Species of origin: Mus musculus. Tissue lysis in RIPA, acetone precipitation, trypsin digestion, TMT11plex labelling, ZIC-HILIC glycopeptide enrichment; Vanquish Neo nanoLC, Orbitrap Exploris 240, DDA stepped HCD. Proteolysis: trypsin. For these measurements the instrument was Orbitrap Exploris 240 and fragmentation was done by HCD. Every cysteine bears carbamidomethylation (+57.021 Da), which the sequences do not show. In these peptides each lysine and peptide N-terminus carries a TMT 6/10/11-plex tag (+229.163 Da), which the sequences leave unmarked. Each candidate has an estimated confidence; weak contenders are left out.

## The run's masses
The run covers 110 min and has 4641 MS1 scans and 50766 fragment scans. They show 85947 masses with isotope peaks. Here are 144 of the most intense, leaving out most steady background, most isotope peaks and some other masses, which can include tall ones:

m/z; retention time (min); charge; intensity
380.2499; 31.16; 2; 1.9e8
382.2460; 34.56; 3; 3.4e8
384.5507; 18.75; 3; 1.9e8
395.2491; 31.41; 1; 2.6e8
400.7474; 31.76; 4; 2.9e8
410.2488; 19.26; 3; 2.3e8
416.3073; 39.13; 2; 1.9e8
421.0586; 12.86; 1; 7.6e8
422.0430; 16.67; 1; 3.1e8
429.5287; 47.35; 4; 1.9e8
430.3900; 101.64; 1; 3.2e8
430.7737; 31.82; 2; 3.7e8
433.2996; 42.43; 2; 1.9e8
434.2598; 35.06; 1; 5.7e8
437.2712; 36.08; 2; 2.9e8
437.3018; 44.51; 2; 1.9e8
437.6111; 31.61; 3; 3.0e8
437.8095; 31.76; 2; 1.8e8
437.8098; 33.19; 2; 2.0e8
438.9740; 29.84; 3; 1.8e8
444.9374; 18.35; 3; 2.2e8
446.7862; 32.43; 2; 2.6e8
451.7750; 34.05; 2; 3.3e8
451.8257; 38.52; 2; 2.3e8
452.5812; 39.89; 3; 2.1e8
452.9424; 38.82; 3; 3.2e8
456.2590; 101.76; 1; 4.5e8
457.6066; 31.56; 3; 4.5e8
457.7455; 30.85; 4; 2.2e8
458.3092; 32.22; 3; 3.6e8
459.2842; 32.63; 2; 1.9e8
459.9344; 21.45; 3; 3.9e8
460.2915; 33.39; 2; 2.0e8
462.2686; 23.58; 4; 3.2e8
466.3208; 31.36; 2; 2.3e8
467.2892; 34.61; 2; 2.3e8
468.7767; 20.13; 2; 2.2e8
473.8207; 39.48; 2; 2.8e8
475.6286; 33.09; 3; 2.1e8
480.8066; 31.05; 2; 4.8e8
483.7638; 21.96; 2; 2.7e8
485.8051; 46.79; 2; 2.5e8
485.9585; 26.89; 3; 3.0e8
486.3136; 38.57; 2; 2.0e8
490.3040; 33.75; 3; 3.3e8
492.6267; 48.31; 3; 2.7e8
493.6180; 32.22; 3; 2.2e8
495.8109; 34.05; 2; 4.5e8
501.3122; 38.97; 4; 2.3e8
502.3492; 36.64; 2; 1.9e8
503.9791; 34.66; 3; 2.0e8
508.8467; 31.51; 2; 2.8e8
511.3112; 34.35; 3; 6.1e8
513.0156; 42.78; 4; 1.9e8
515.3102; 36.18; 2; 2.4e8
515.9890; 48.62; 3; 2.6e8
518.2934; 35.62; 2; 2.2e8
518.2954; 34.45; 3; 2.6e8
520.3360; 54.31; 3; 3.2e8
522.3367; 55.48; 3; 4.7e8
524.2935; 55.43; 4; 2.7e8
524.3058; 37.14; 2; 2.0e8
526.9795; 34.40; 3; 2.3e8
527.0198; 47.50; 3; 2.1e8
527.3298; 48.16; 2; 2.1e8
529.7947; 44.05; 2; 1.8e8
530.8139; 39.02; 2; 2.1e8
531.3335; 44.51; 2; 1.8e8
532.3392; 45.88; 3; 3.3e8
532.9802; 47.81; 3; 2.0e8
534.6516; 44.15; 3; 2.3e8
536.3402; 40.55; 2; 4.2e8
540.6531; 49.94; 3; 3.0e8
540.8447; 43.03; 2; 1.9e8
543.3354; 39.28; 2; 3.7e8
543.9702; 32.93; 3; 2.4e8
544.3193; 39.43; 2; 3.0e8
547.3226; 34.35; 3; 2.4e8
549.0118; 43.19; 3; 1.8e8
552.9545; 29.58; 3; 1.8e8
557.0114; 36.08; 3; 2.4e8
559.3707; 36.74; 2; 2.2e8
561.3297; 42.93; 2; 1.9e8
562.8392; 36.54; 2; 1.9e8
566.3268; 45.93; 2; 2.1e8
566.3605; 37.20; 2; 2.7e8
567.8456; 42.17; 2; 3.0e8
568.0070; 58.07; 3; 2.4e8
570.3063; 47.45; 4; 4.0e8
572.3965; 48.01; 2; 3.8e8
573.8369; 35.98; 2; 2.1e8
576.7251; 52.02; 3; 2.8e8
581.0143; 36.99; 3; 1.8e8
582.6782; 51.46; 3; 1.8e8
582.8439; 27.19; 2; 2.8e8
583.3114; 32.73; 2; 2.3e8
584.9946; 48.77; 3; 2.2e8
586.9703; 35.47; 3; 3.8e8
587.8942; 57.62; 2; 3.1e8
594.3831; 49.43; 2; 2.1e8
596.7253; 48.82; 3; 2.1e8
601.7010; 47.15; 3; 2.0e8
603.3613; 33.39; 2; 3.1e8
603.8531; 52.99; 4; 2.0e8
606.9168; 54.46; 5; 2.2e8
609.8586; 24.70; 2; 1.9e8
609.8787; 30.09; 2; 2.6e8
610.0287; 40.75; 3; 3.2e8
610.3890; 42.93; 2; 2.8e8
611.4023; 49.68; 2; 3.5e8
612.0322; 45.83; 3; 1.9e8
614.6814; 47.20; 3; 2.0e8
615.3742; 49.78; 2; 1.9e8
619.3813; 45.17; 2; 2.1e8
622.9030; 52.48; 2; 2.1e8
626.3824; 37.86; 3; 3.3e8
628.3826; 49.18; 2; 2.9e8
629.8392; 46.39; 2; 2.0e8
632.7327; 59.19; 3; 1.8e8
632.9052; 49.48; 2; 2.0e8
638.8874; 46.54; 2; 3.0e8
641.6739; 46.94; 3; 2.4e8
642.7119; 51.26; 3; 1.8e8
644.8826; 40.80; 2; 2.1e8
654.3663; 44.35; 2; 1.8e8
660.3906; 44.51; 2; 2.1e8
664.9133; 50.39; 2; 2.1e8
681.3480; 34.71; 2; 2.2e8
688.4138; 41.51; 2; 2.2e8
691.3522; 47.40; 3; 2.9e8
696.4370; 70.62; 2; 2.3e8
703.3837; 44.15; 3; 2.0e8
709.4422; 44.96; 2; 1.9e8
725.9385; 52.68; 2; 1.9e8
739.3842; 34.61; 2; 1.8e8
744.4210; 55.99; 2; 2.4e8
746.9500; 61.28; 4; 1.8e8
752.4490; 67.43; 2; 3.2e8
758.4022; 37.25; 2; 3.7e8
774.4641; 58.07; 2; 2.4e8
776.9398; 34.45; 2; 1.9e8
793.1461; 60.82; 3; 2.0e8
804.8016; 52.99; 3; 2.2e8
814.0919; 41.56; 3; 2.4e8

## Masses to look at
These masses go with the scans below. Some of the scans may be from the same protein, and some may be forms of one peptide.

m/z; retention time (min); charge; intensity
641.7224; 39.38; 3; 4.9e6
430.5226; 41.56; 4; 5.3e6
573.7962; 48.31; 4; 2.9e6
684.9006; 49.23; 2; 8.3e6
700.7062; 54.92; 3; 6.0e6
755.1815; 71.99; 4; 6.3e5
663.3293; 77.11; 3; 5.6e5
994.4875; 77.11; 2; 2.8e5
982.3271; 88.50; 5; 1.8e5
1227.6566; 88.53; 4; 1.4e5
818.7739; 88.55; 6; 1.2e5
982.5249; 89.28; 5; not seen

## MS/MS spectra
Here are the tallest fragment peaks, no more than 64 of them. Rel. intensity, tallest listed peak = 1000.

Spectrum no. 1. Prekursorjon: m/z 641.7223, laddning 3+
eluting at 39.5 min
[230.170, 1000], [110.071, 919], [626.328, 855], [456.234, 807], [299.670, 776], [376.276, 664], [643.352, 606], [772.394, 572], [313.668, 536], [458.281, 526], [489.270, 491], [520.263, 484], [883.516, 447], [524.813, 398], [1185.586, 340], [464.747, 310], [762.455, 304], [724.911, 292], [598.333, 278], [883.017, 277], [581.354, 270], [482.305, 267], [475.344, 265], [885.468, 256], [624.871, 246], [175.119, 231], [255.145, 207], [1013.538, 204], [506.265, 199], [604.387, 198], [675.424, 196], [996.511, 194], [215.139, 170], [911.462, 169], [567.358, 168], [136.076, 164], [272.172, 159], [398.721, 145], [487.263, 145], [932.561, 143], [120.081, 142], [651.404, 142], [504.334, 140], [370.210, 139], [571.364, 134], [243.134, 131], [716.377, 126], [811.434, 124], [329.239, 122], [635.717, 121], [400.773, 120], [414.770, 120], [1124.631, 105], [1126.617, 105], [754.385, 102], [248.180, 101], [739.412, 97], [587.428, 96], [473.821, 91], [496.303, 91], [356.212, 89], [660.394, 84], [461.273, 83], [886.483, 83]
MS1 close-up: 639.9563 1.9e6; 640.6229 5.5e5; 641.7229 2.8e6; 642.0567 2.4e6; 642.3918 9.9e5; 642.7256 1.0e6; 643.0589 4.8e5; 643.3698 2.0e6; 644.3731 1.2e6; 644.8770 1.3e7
Identified fragments: 376.276 y1 +K; 475.344 y2 +V; 604.387 y3 +E; 675.424 y4 +A; 762.455 y5 +S; 932.561 y7 +GL; 587.428 b1 +K; 414.770 b4^2 +GPS; 496.303 b5^2 +Y; 524.813 b6^2 +G; 581.354 b7^2 +L; 624.871 b8^2 +S; 660.394 b9^2 +A; 724.911 b10^2 +E; 635.717 p-H2O^3; 136.076 imm Y; 230.170 tag ion
Matches: {"KGPSYGLSAEVK": 0.99}
Source protein: Calponin-3 (Cnn3, Q9DAW9) (or a close relative)

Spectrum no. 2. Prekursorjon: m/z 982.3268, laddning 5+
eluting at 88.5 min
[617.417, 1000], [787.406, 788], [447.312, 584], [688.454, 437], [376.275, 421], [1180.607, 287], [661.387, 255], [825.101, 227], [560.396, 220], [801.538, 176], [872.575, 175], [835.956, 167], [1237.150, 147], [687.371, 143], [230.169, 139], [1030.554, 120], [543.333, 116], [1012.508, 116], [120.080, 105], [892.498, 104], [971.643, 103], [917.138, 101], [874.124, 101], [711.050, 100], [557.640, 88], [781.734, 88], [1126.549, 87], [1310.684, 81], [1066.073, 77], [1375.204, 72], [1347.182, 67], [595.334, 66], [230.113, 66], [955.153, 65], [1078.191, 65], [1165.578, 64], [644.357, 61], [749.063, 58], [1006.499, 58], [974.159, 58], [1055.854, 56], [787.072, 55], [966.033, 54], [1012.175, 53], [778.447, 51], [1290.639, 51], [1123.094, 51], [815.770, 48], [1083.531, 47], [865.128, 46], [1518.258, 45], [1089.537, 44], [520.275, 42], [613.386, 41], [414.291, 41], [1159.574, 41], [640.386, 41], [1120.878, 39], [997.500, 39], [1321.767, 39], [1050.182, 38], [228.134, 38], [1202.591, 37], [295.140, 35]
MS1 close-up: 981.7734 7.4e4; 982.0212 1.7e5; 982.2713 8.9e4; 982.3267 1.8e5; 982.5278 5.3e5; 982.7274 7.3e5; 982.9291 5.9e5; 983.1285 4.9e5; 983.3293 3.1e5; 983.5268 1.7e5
Identified fragments: 376.275 y1 +K; 447.312 y2 +A; 560.396 y3 +L; 617.417 y4 +G; 688.454 y5 +A; 801.538 y6 +L; 872.575 y7 +A; 971.643 y8 +V; 414.291 b2 +AI; 613.386 b4 +QA; 1321.767 b8; 661.387 b8^2; 778.447 b10^2 +PH; 835.956 b11^2 +D; 557.640 b11^3; 892.498 b12^2 +I; 595.334 b12^3; 966.033 b13^2 +F; 644.357 b13^3; 1030.554 b14^2 +E; 687.371 b14^3; 1066.073 b15^2 +A; 711.050 b15^3; 1123.094 b16^2 +N; 749.063 b16^3; 1180.607 b17^2 +D; 787.406 b17^3; 1237.150 b18^2 +L; 825.101 b18^3; 1310.684 b19^2 +F; 874.124 b19^3; 1375.204 b20^2 +E; 917.138 b20^3; 955.153 b21^3 +N; 974.159 b22^3 +G; 1012.175 b23^3 +N; 1055.854 b24^3 +M; 1089.537 b25^3 +T; 228.134 int QV; 230.113 int TQ; 120.080 imm F; 230.169 tag ion; 1012.508 b23^3 iso1
Matches: {"AIQAYGMKPHDIFEANDLFENGNMTQVQTTLVALAGLAK": 0.99}
Source protein: Calponin-3 (Cnn3, Q9DAW9)

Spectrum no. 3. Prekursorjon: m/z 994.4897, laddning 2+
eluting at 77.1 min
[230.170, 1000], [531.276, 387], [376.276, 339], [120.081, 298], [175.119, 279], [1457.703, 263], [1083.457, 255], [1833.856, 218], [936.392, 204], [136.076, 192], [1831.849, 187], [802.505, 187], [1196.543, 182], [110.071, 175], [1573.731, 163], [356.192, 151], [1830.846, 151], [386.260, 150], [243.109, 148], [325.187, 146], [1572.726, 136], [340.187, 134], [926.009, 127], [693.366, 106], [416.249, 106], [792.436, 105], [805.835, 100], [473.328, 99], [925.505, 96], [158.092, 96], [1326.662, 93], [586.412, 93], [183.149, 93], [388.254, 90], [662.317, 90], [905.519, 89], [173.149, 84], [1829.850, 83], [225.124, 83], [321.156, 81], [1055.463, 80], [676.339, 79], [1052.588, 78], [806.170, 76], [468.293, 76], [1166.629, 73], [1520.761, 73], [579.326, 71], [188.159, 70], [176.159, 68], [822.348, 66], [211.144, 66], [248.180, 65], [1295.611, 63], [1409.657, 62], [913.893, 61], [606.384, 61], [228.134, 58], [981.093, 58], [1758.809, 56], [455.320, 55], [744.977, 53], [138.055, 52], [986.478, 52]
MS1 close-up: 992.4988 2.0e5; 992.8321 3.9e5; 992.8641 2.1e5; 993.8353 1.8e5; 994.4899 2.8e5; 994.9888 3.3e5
Identified fragments: 175.119 y1 +R; 579.326 y4 +LQY; 693.366 y5 +N; 792.436 y6 +V; 905.519 y7 +L; 1052.588 y8 +F; 1166.629 y9 +N; 1326.662 y10 +C; 1457.703 y11 +M; 1572.726 y12 +D; 416.249 b1 +W; 531.276 b2 +D; 662.317 b3 +M; 822.348 b4 +C; 936.392 b5 +N; 1083.457 b6 +F; 1196.543 b7 +L; 1295.611 b8 +V; 1409.657 b9 +N; 158.092 y1-NH3; 321.156 y2-NH3; 676.339 y5-NH3; 388.254 a1; 1055.463 a6; 228.134 int NL; 356.192 int NLQ; 120.081 imm F; 136.076 imm Y; 230.170 tag ion; 1573.731 y12 iso1
Matches: {"WDMCNFLVNLQYR": 0.99}
Source protein: Lysosomal protective protein (Ctsa, P16675)

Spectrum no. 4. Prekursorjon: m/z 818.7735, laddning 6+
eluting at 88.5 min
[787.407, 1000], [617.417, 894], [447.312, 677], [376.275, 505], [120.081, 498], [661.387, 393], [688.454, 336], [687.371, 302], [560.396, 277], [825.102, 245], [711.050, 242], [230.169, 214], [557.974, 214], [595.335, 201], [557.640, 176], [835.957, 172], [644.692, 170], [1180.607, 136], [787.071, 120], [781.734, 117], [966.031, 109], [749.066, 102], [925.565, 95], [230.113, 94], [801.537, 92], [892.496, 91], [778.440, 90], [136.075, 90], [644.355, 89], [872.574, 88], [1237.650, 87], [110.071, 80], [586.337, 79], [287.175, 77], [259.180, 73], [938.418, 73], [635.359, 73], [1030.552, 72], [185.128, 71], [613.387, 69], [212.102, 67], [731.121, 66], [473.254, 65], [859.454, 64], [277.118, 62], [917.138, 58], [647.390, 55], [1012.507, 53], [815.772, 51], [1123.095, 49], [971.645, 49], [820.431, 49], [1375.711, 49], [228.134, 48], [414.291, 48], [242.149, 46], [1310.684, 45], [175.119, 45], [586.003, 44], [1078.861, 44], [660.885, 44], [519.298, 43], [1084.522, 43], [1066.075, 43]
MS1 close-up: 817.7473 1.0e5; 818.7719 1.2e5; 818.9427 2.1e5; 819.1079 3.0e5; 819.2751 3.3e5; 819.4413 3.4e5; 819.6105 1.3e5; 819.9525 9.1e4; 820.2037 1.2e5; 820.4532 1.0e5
The same neutral mass as scan 2, in a different charge state and at about the same time. Shared peaks include that scan's y1, y2, y3, y4, y5, y6, y7 and y8.
Identified fragments: 376.275 y1 +K; 447.312 y2 +A; 560.396 y3 +L; 617.417 y4 +G; 688.454 y5 +A; 801.537 y6 +L; 872.574 y7 +A; 971.645 y8 +V; 414.291 b2 +AI; 613.387 b4 +QA; 661.387 b8^2; 778.440 b10^2 +PH; 519.298 b10^3; 835.957 b11^2 +D; 557.640 b11^3; 892.496 b12^2 +I; 595.335 b12^3; 966.031 b13^2 +F; 644.355 b13^3; 1030.552 b14^2 +E; 687.371 b14^3; 1066.075 b15^2 +A; 711.050 b15^3; 1123.095 b16^2 +N; 749.066 b16^3; 1180.607 b17^2 +D; 787.407 b17^3; 825.102 b18^3 +L; 1310.684 b19^2 +F; 917.138 b20^3 +E; 815.772 p-H2O^6; 185.128 int AL; 212.102 int TQ-H2O; 228.134 int QV; 230.113 int TQ; 242.149 int IQ; 277.118 int FE; 110.071 imm H; 120.081 imm F; 136.075 imm Y; 230.169 tag ion; 557.974 b11^3 iso1; 644.692 b13^3 iso1
Matches: {"AIQAYGMKPHDIFEANDLFENGNMTQVQTTLVALAGLAK": 0.99}
Source protein: Calponin-3 (Cnn3, Q9DAW9)

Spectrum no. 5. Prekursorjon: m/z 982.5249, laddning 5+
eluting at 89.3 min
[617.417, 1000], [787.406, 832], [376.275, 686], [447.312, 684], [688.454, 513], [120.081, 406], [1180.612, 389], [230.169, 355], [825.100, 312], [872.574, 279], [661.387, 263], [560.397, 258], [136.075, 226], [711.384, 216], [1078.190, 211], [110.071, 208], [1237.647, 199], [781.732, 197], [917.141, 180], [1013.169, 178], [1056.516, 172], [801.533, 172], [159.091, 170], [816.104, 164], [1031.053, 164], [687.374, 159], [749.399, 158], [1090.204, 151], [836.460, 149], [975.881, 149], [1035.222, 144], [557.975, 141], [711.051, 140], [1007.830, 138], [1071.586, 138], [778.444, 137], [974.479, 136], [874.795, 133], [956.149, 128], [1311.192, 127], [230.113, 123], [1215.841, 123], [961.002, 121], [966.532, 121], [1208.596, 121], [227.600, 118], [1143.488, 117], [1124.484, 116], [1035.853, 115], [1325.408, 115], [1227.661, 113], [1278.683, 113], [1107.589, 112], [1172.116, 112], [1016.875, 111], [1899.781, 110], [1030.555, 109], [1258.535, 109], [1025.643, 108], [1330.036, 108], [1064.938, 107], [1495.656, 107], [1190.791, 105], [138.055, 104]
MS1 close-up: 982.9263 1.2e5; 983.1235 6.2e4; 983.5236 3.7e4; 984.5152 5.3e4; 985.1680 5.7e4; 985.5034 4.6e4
Against scan 2, the neutral mass is about 0.99 Da heavier. The peaks in common include scan 2's b20^3, y1, y2, y3, y4, y5, y6 and y7. Moved by the same mass, divided by the ion's charge: scan 2's b22^3 to 974.479.
Identified fragments: 376.275 y1 +K; 447.312 y2 +A; 560.397 y3 +L; 617.417 y4 +G; 688.454 y5 +A; 801.533 y6 +L; 872.574 y7 +A; 661.387 b8^2; 778.444 b10^2 +PH; 1030.555 b14^2; 687.374 b14^3; 711.051 b15^3 +A; 1180.612 b17^2 +ND; 787.406 b17^3; 825.100 b18^3 +L; 917.141 b20^3 +FE; 974.479 b22^3 +N[+0.9840]G; 1071.586 y19-H2O^2; 230.113 int TQ; 110.071 imm H; 120.081 imm F; 136.075 imm Y; 230.169 tag ion; 711.384 b15^3 iso1; 1031.053 b14^2 iso1
Matches: {"AIQAYGMKPHDIFEANDLFEN[+0.9840]GNMTQVQTTLVALAGLAK": 0.60, "AIQAYGMKPHDIFEANDLFENGN[+0.9840]MTQVQTTLVALAGLAK": 0.10, "AIQAYGMKPHDIFEANDLFENGNMTQVQTTLVALAGLAK with an M+1 precursor": 0.05}
Source protein: Calponin-3 (Cnn3, Q9DAW9), if the peptide is right

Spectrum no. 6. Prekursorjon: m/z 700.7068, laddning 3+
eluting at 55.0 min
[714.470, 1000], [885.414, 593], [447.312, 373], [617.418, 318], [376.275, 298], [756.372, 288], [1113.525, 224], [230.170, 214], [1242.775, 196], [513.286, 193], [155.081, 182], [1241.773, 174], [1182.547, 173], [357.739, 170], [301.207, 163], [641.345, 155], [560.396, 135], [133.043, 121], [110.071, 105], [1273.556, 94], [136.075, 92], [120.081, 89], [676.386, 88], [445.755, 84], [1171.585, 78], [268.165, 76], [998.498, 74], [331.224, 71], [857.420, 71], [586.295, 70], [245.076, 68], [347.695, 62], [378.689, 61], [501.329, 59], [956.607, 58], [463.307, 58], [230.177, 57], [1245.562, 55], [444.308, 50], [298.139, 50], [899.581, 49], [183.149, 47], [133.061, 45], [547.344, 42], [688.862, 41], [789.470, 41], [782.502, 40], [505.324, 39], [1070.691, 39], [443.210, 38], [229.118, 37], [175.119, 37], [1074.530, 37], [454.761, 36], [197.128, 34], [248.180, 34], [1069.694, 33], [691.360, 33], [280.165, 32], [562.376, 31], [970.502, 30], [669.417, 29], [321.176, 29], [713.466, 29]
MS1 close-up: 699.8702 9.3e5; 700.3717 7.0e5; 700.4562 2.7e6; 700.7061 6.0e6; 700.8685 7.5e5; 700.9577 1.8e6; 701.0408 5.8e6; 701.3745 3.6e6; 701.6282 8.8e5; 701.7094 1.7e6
Identified fragments: 376.275 y1 +K; 447.312 y2 +A; 560.396 y3 +L; 617.418 y4 +G; 714.470 y5 +P; 357.739 y5^2; 301.207 b1 +A; 513.286 b3 +PD; 641.345 b4 +Q; 756.372 b5 +D; 885.414 b6 +E; 998.498 b7 +I; 1113.525 b8 +D; 1273.556 b9 +C; 857.420 a6; 970.502 a7; 1245.562 a9; 155.081 int PG; 229.118 int ID; 245.076 int DE; 268.165 int LPG; 133.043 imm C(cam); 230.170 tag ion
Matches: {"APDQDEIDCLPGLAK": 0.99}
Source protein: Lysosomal protective protein (Ctsa, P16675)

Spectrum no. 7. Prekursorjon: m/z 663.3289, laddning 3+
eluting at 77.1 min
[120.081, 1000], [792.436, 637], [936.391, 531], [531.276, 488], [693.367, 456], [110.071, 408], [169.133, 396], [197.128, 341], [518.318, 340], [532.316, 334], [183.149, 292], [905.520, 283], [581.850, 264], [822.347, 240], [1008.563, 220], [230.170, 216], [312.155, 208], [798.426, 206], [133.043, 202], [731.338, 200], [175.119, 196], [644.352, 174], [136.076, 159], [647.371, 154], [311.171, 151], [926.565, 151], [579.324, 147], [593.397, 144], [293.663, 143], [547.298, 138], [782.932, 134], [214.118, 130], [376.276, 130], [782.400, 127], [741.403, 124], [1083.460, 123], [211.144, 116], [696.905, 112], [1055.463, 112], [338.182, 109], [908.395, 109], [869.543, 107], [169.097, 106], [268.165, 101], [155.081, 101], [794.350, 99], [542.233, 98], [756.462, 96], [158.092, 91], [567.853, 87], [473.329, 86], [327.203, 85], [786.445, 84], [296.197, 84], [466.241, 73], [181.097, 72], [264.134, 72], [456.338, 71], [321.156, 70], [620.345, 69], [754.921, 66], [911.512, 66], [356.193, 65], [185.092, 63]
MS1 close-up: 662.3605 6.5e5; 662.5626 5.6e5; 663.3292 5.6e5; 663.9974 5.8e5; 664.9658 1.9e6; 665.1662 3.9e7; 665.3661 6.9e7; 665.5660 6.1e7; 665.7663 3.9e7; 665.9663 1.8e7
Same neutral mass as scan 3, at another charge and at about the same time. Shared peaks include scan 3's b4, b5, b6, y1, y4, y5, y6 and y7.
Identified fragments: 175.119 y1 +R; 338.182 y2 +Y; 466.241 y3 +Q; 579.324 y4 +L; 693.367 y5 +N; 792.436 y6 +V; 905.520 y7 +L; 531.276 b2 +WD; 822.347 b4 +MC; 936.391 b5 +N; 1083.460 b6 +F; 158.092 y1-NH3; 321.156 y2-NH3; 794.350 a4; 908.395 a5; 1055.463 a6; 327.203 int LVN; 356.193 int NLQ; 120.081 imm F; 133.043 imm C(cam); 136.076 imm Y; 230.170 tag ion
Matches: {"WDMCNFLVNLQYR": 0.99}
Source protein: Lysosomal protective protein (Ctsa, P16675)

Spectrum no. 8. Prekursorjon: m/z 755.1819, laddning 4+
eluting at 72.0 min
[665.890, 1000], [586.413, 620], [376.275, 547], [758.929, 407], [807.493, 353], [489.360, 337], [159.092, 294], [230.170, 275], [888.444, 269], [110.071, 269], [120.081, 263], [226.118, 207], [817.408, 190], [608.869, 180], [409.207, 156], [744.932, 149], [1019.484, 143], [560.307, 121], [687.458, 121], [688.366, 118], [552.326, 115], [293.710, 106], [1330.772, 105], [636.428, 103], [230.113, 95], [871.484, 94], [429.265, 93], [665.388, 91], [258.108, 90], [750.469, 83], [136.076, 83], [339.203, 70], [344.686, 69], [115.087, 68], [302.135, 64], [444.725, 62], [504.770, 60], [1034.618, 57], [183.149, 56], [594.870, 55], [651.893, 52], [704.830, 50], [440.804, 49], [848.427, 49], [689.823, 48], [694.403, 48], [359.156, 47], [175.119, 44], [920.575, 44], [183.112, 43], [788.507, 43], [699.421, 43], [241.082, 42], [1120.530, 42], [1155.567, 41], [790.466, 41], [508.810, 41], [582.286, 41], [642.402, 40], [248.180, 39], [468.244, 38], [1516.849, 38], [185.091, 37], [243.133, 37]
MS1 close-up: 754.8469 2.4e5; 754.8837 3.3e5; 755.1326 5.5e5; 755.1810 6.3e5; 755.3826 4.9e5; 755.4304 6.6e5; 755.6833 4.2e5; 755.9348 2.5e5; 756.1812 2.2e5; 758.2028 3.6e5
Identified fragments: 376.275 y1 +K; 489.360 y2 +I; 636.428 y3 +F; 750.469 y4 +N; 807.493 y5 +G; 920.575 y6 +I; 1034.618 y7 +N; 508.810 b5^2; 552.326 b6^2 +S; 608.869 b7^2 +L; 1330.772 b8 +N; 665.890 b8^2; 1516.849 b9 +W; 758.929 b9^2; 871.484 b11^2 +PQ; 790.466 y5-NH3; 226.118 int PQ; 243.133 int LE; 339.203 int PQL; 468.244 int PQLE; 582.286 int PQLEN; 120.081 imm F; 159.092 imm W; 230.170 tag ion
Matches: {"KVNESSLNWPQLENIGNFIK": 0.99}
Source protein: Calponin-3 (Cnn3, Q9DAW9)

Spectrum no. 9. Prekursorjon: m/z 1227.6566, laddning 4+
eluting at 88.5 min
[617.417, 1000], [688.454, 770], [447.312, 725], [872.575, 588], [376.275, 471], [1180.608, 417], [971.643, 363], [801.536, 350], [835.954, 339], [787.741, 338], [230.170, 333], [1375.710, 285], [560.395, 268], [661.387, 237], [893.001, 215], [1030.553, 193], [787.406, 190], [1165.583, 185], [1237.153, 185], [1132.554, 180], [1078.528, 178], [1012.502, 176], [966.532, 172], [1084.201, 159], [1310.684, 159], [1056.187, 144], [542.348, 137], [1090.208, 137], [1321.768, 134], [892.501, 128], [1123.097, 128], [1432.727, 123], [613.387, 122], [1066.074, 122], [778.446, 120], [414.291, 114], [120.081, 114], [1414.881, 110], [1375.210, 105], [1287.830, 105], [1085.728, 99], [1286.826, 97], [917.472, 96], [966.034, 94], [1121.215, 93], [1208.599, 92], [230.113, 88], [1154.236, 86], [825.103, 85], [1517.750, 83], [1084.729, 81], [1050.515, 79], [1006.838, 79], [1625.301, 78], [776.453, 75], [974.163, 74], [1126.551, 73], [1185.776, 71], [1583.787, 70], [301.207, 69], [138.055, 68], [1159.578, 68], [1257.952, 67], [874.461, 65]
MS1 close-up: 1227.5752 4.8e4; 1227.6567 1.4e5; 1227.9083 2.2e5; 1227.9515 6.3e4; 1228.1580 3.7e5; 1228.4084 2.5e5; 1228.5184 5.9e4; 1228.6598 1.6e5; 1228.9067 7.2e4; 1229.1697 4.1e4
Same neutral mass as scan 4, in a different charge state and at about the same time. The peaks in common include scan 4's y1, y2, y3, y4, y5, y6, y7 and y8.
Identified fragments: 376.275 y1 +K; 447.312 y2 +A; 560.395 y3 +L; 617.417 y4 +G; 688.454 y5 +A; 801.536 y6 +L; 872.575 y7 +A; 971.643 y8 +V; 1084.729 y9 +L; 1185.776 y10 +T; 1286.826 y11 +T; 1414.881 y12 +Q; 301.207 b1 +A; 414.291 b2 +I; 542.348 b3 +Q; 613.387 b4 +A; 776.453 b5 +Y; 1321.768 b8 +GMK; 661.387 b8^2; 778.446 b10^2 +PH; 835.954 b11^2 +D; 892.501 b12^2 +I; 966.034 b13^2 +F; 1030.553 b14^2 +E; 1066.074 b15^2 +A; 1123.097 b16^2 +N; 1180.608 b17^2 +D; 787.406 b17^3; 1237.153 b18^2 +L; 825.103 b18^3; 1310.684 b19^2 +F; 1375.210 b20^2 +E; 974.163 b22^3 +NG; 1517.750 b23^2 +N; 1625.301 b25-NH3^2; 230.113 int TQ; 120.081 imm F; 230.170 tag ion; 787.741 b17^3 iso1; 893.001 b12^2 iso1; 966.532 b13^2 iso1; 1085.728 y9 iso1; 1287.830 y11 iso1; 1375.710 b20^2 iso1
Matches: {"AIQAYGMKPHDIFEANDLFENGNMTQVQTTLVALAGLAK": 0.99}
Source protein: Calponin-3 (Cnn3, Q9DAW9)

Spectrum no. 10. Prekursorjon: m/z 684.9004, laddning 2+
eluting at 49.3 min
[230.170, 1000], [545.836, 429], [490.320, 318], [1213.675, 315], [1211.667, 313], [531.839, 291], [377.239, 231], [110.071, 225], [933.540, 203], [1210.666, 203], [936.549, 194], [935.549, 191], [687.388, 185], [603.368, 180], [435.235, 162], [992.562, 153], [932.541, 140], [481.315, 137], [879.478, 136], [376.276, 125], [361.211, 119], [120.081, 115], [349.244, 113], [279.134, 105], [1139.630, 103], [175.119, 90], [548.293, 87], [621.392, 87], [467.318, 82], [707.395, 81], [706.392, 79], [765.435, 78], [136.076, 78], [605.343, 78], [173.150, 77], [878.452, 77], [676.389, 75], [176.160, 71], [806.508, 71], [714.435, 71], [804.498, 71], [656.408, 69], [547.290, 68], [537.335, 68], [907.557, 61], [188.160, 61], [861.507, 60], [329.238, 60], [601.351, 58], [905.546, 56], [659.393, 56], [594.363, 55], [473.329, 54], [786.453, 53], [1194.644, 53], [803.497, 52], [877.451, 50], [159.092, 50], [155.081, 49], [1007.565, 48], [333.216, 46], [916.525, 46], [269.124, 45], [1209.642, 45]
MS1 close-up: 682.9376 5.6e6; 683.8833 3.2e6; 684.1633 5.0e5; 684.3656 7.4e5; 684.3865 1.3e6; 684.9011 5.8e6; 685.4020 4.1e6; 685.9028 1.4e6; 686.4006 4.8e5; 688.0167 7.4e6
Identified fragments: 279.134 y2 +PY; 765.435 y4 +KE; 879.478 y5 +N; 992.562 y6 +L; 377.239 b1 +F; 490.320 b2 +L; 481.315 b4^2 +NK; 545.836 b5^2 +E; 594.363 b6^2 +P; 349.244 a1; 676.389 p-NH3^2; 601.351 int NKE; 714.435 int LNKE; 120.081 imm F; 136.076 imm Y; 230.170 tag ion
Matches: {"FLNKEPY": 0.98}
Source protein: Lysosomal protective protein (Ctsa, P16675)

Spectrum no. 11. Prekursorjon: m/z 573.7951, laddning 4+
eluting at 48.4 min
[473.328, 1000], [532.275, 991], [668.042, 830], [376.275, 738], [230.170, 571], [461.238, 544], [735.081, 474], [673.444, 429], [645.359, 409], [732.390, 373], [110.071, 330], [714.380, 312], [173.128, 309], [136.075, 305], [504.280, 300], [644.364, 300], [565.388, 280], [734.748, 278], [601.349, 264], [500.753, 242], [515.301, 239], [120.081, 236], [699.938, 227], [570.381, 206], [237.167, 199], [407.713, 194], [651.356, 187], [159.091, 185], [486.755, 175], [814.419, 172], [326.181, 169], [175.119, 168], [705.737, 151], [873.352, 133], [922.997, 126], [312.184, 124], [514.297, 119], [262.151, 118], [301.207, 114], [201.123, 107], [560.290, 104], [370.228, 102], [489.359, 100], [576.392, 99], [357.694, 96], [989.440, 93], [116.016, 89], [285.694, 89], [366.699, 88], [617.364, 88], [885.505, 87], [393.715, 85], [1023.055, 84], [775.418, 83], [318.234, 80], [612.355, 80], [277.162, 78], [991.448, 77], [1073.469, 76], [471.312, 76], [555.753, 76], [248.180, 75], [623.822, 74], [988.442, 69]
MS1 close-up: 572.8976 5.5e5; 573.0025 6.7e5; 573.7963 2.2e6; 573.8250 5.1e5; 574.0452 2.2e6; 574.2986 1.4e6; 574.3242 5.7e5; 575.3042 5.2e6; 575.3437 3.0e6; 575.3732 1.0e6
Identified fragments: 376.275 y1 +K; 473.328 y2 +P; 237.167 y2^2; 514.297 b2 +HF; 651.356 b3 +H; 326.181 b3^2; 814.419 b4 +Y; 407.713 b4^2; 500.753 b5^2 +W; 623.822 b7^2 +FV; 110.071 imm H; 120.081 imm F; 136.075 imm Y; 159.091 imm W; 230.170 tag ion
Matches: {"HFHYWFVESQNDPK": 0.99}
Source protein: Lysosomal protective protein (Ctsa, P16675)

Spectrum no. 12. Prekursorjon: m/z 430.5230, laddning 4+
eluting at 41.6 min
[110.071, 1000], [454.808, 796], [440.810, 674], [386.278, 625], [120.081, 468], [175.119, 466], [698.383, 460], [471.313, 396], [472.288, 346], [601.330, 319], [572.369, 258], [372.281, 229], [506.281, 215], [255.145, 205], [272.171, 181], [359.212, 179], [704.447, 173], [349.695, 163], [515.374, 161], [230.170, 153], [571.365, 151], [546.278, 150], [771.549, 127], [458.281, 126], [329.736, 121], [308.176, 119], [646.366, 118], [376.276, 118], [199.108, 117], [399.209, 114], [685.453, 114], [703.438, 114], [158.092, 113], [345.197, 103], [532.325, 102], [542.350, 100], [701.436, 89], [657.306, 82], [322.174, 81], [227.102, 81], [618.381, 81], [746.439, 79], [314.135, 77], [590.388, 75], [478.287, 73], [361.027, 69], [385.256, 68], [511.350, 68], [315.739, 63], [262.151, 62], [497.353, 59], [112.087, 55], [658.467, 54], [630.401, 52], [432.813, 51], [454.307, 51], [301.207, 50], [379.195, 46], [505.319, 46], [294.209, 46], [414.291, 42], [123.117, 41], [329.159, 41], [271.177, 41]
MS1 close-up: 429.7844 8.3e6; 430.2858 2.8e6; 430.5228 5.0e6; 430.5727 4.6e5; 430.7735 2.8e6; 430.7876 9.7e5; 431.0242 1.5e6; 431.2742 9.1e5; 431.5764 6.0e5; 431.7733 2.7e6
Identified fragments: 175.119 y1 +R; 272.171 y2 +P; 385.256 y3 +L; 472.288 y4 +S; 601.330 y5 +E; 698.383 y6 +P; 349.695 y6^2; 658.467 b2 +KA; 329.736 b2^2; 771.549 b3 +L; 386.278 b3^2; 454.808 b4^2 +H; 511.350 b5^2 +I; 158.092 y1-NH3; 255.145 y2-NH3; 199.108 int PE-CO; 227.102 int PE; 314.135 int PES; 110.071 imm H; 112.087 imm R-NH3; 230.170 tag ion
Matches: {"KALHIPESLPR": 0.99}
Source protein: Lysosomal protective protein (Ctsa, P16675)

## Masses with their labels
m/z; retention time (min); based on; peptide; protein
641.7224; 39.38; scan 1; KGPSYGLSAEVK; Cnn3 (or a close relative)
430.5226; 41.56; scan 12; KALHIPESLPR; Ctsa
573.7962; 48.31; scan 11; HFHYWFVESQNDPK; Ctsa
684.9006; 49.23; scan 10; FLNKEPY; Ctsa
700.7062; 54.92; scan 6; APDQDEIDCLPGLAK; Ctsa
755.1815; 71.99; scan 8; KVNESSLNWPQLENIGNFIK; Cnn3
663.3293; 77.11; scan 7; WDMCNFLVNLQYR; Ctsa
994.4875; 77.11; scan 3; WDMCNFLVNLQYR; Ctsa
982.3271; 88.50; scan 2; AIQAYGMKPHDIFEANDLFENGNMTQVQTTLVALAGLAK; Cnn3
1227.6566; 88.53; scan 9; AIQAYGMKPHDIFEANDLFENGNMTQVQTTLVALAGLAK; Cnn3
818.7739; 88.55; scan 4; AIQAYGMKPHDIFEANDLFENGNMTQVQTTLVALAGLAK; Cnn3
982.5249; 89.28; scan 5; AIQAYGMKPHDIFEANDLFEN[+0.9840]GNMTQVQTTLVALAGLAK (uncertain); Cnn3, if the peptide is right

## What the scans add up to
- Scans 1, 2, 4, 8 and 9: 3 peptides of Calponin-3 (Cnn3, Q9DAW9). These scans cover residues 6-17 and 72-130 of its 330 residues. 1 of the peptides could also come from a close relative. Scan 5 may belong here too.
- Scans 3, 6, 7, 10, 11 and 12: 5 peptides of Lysosomal protective protein (Ctsa, P16675). These scans cover residues 24-38, 56-69, 342-365 and 468-474 of its 474 residues.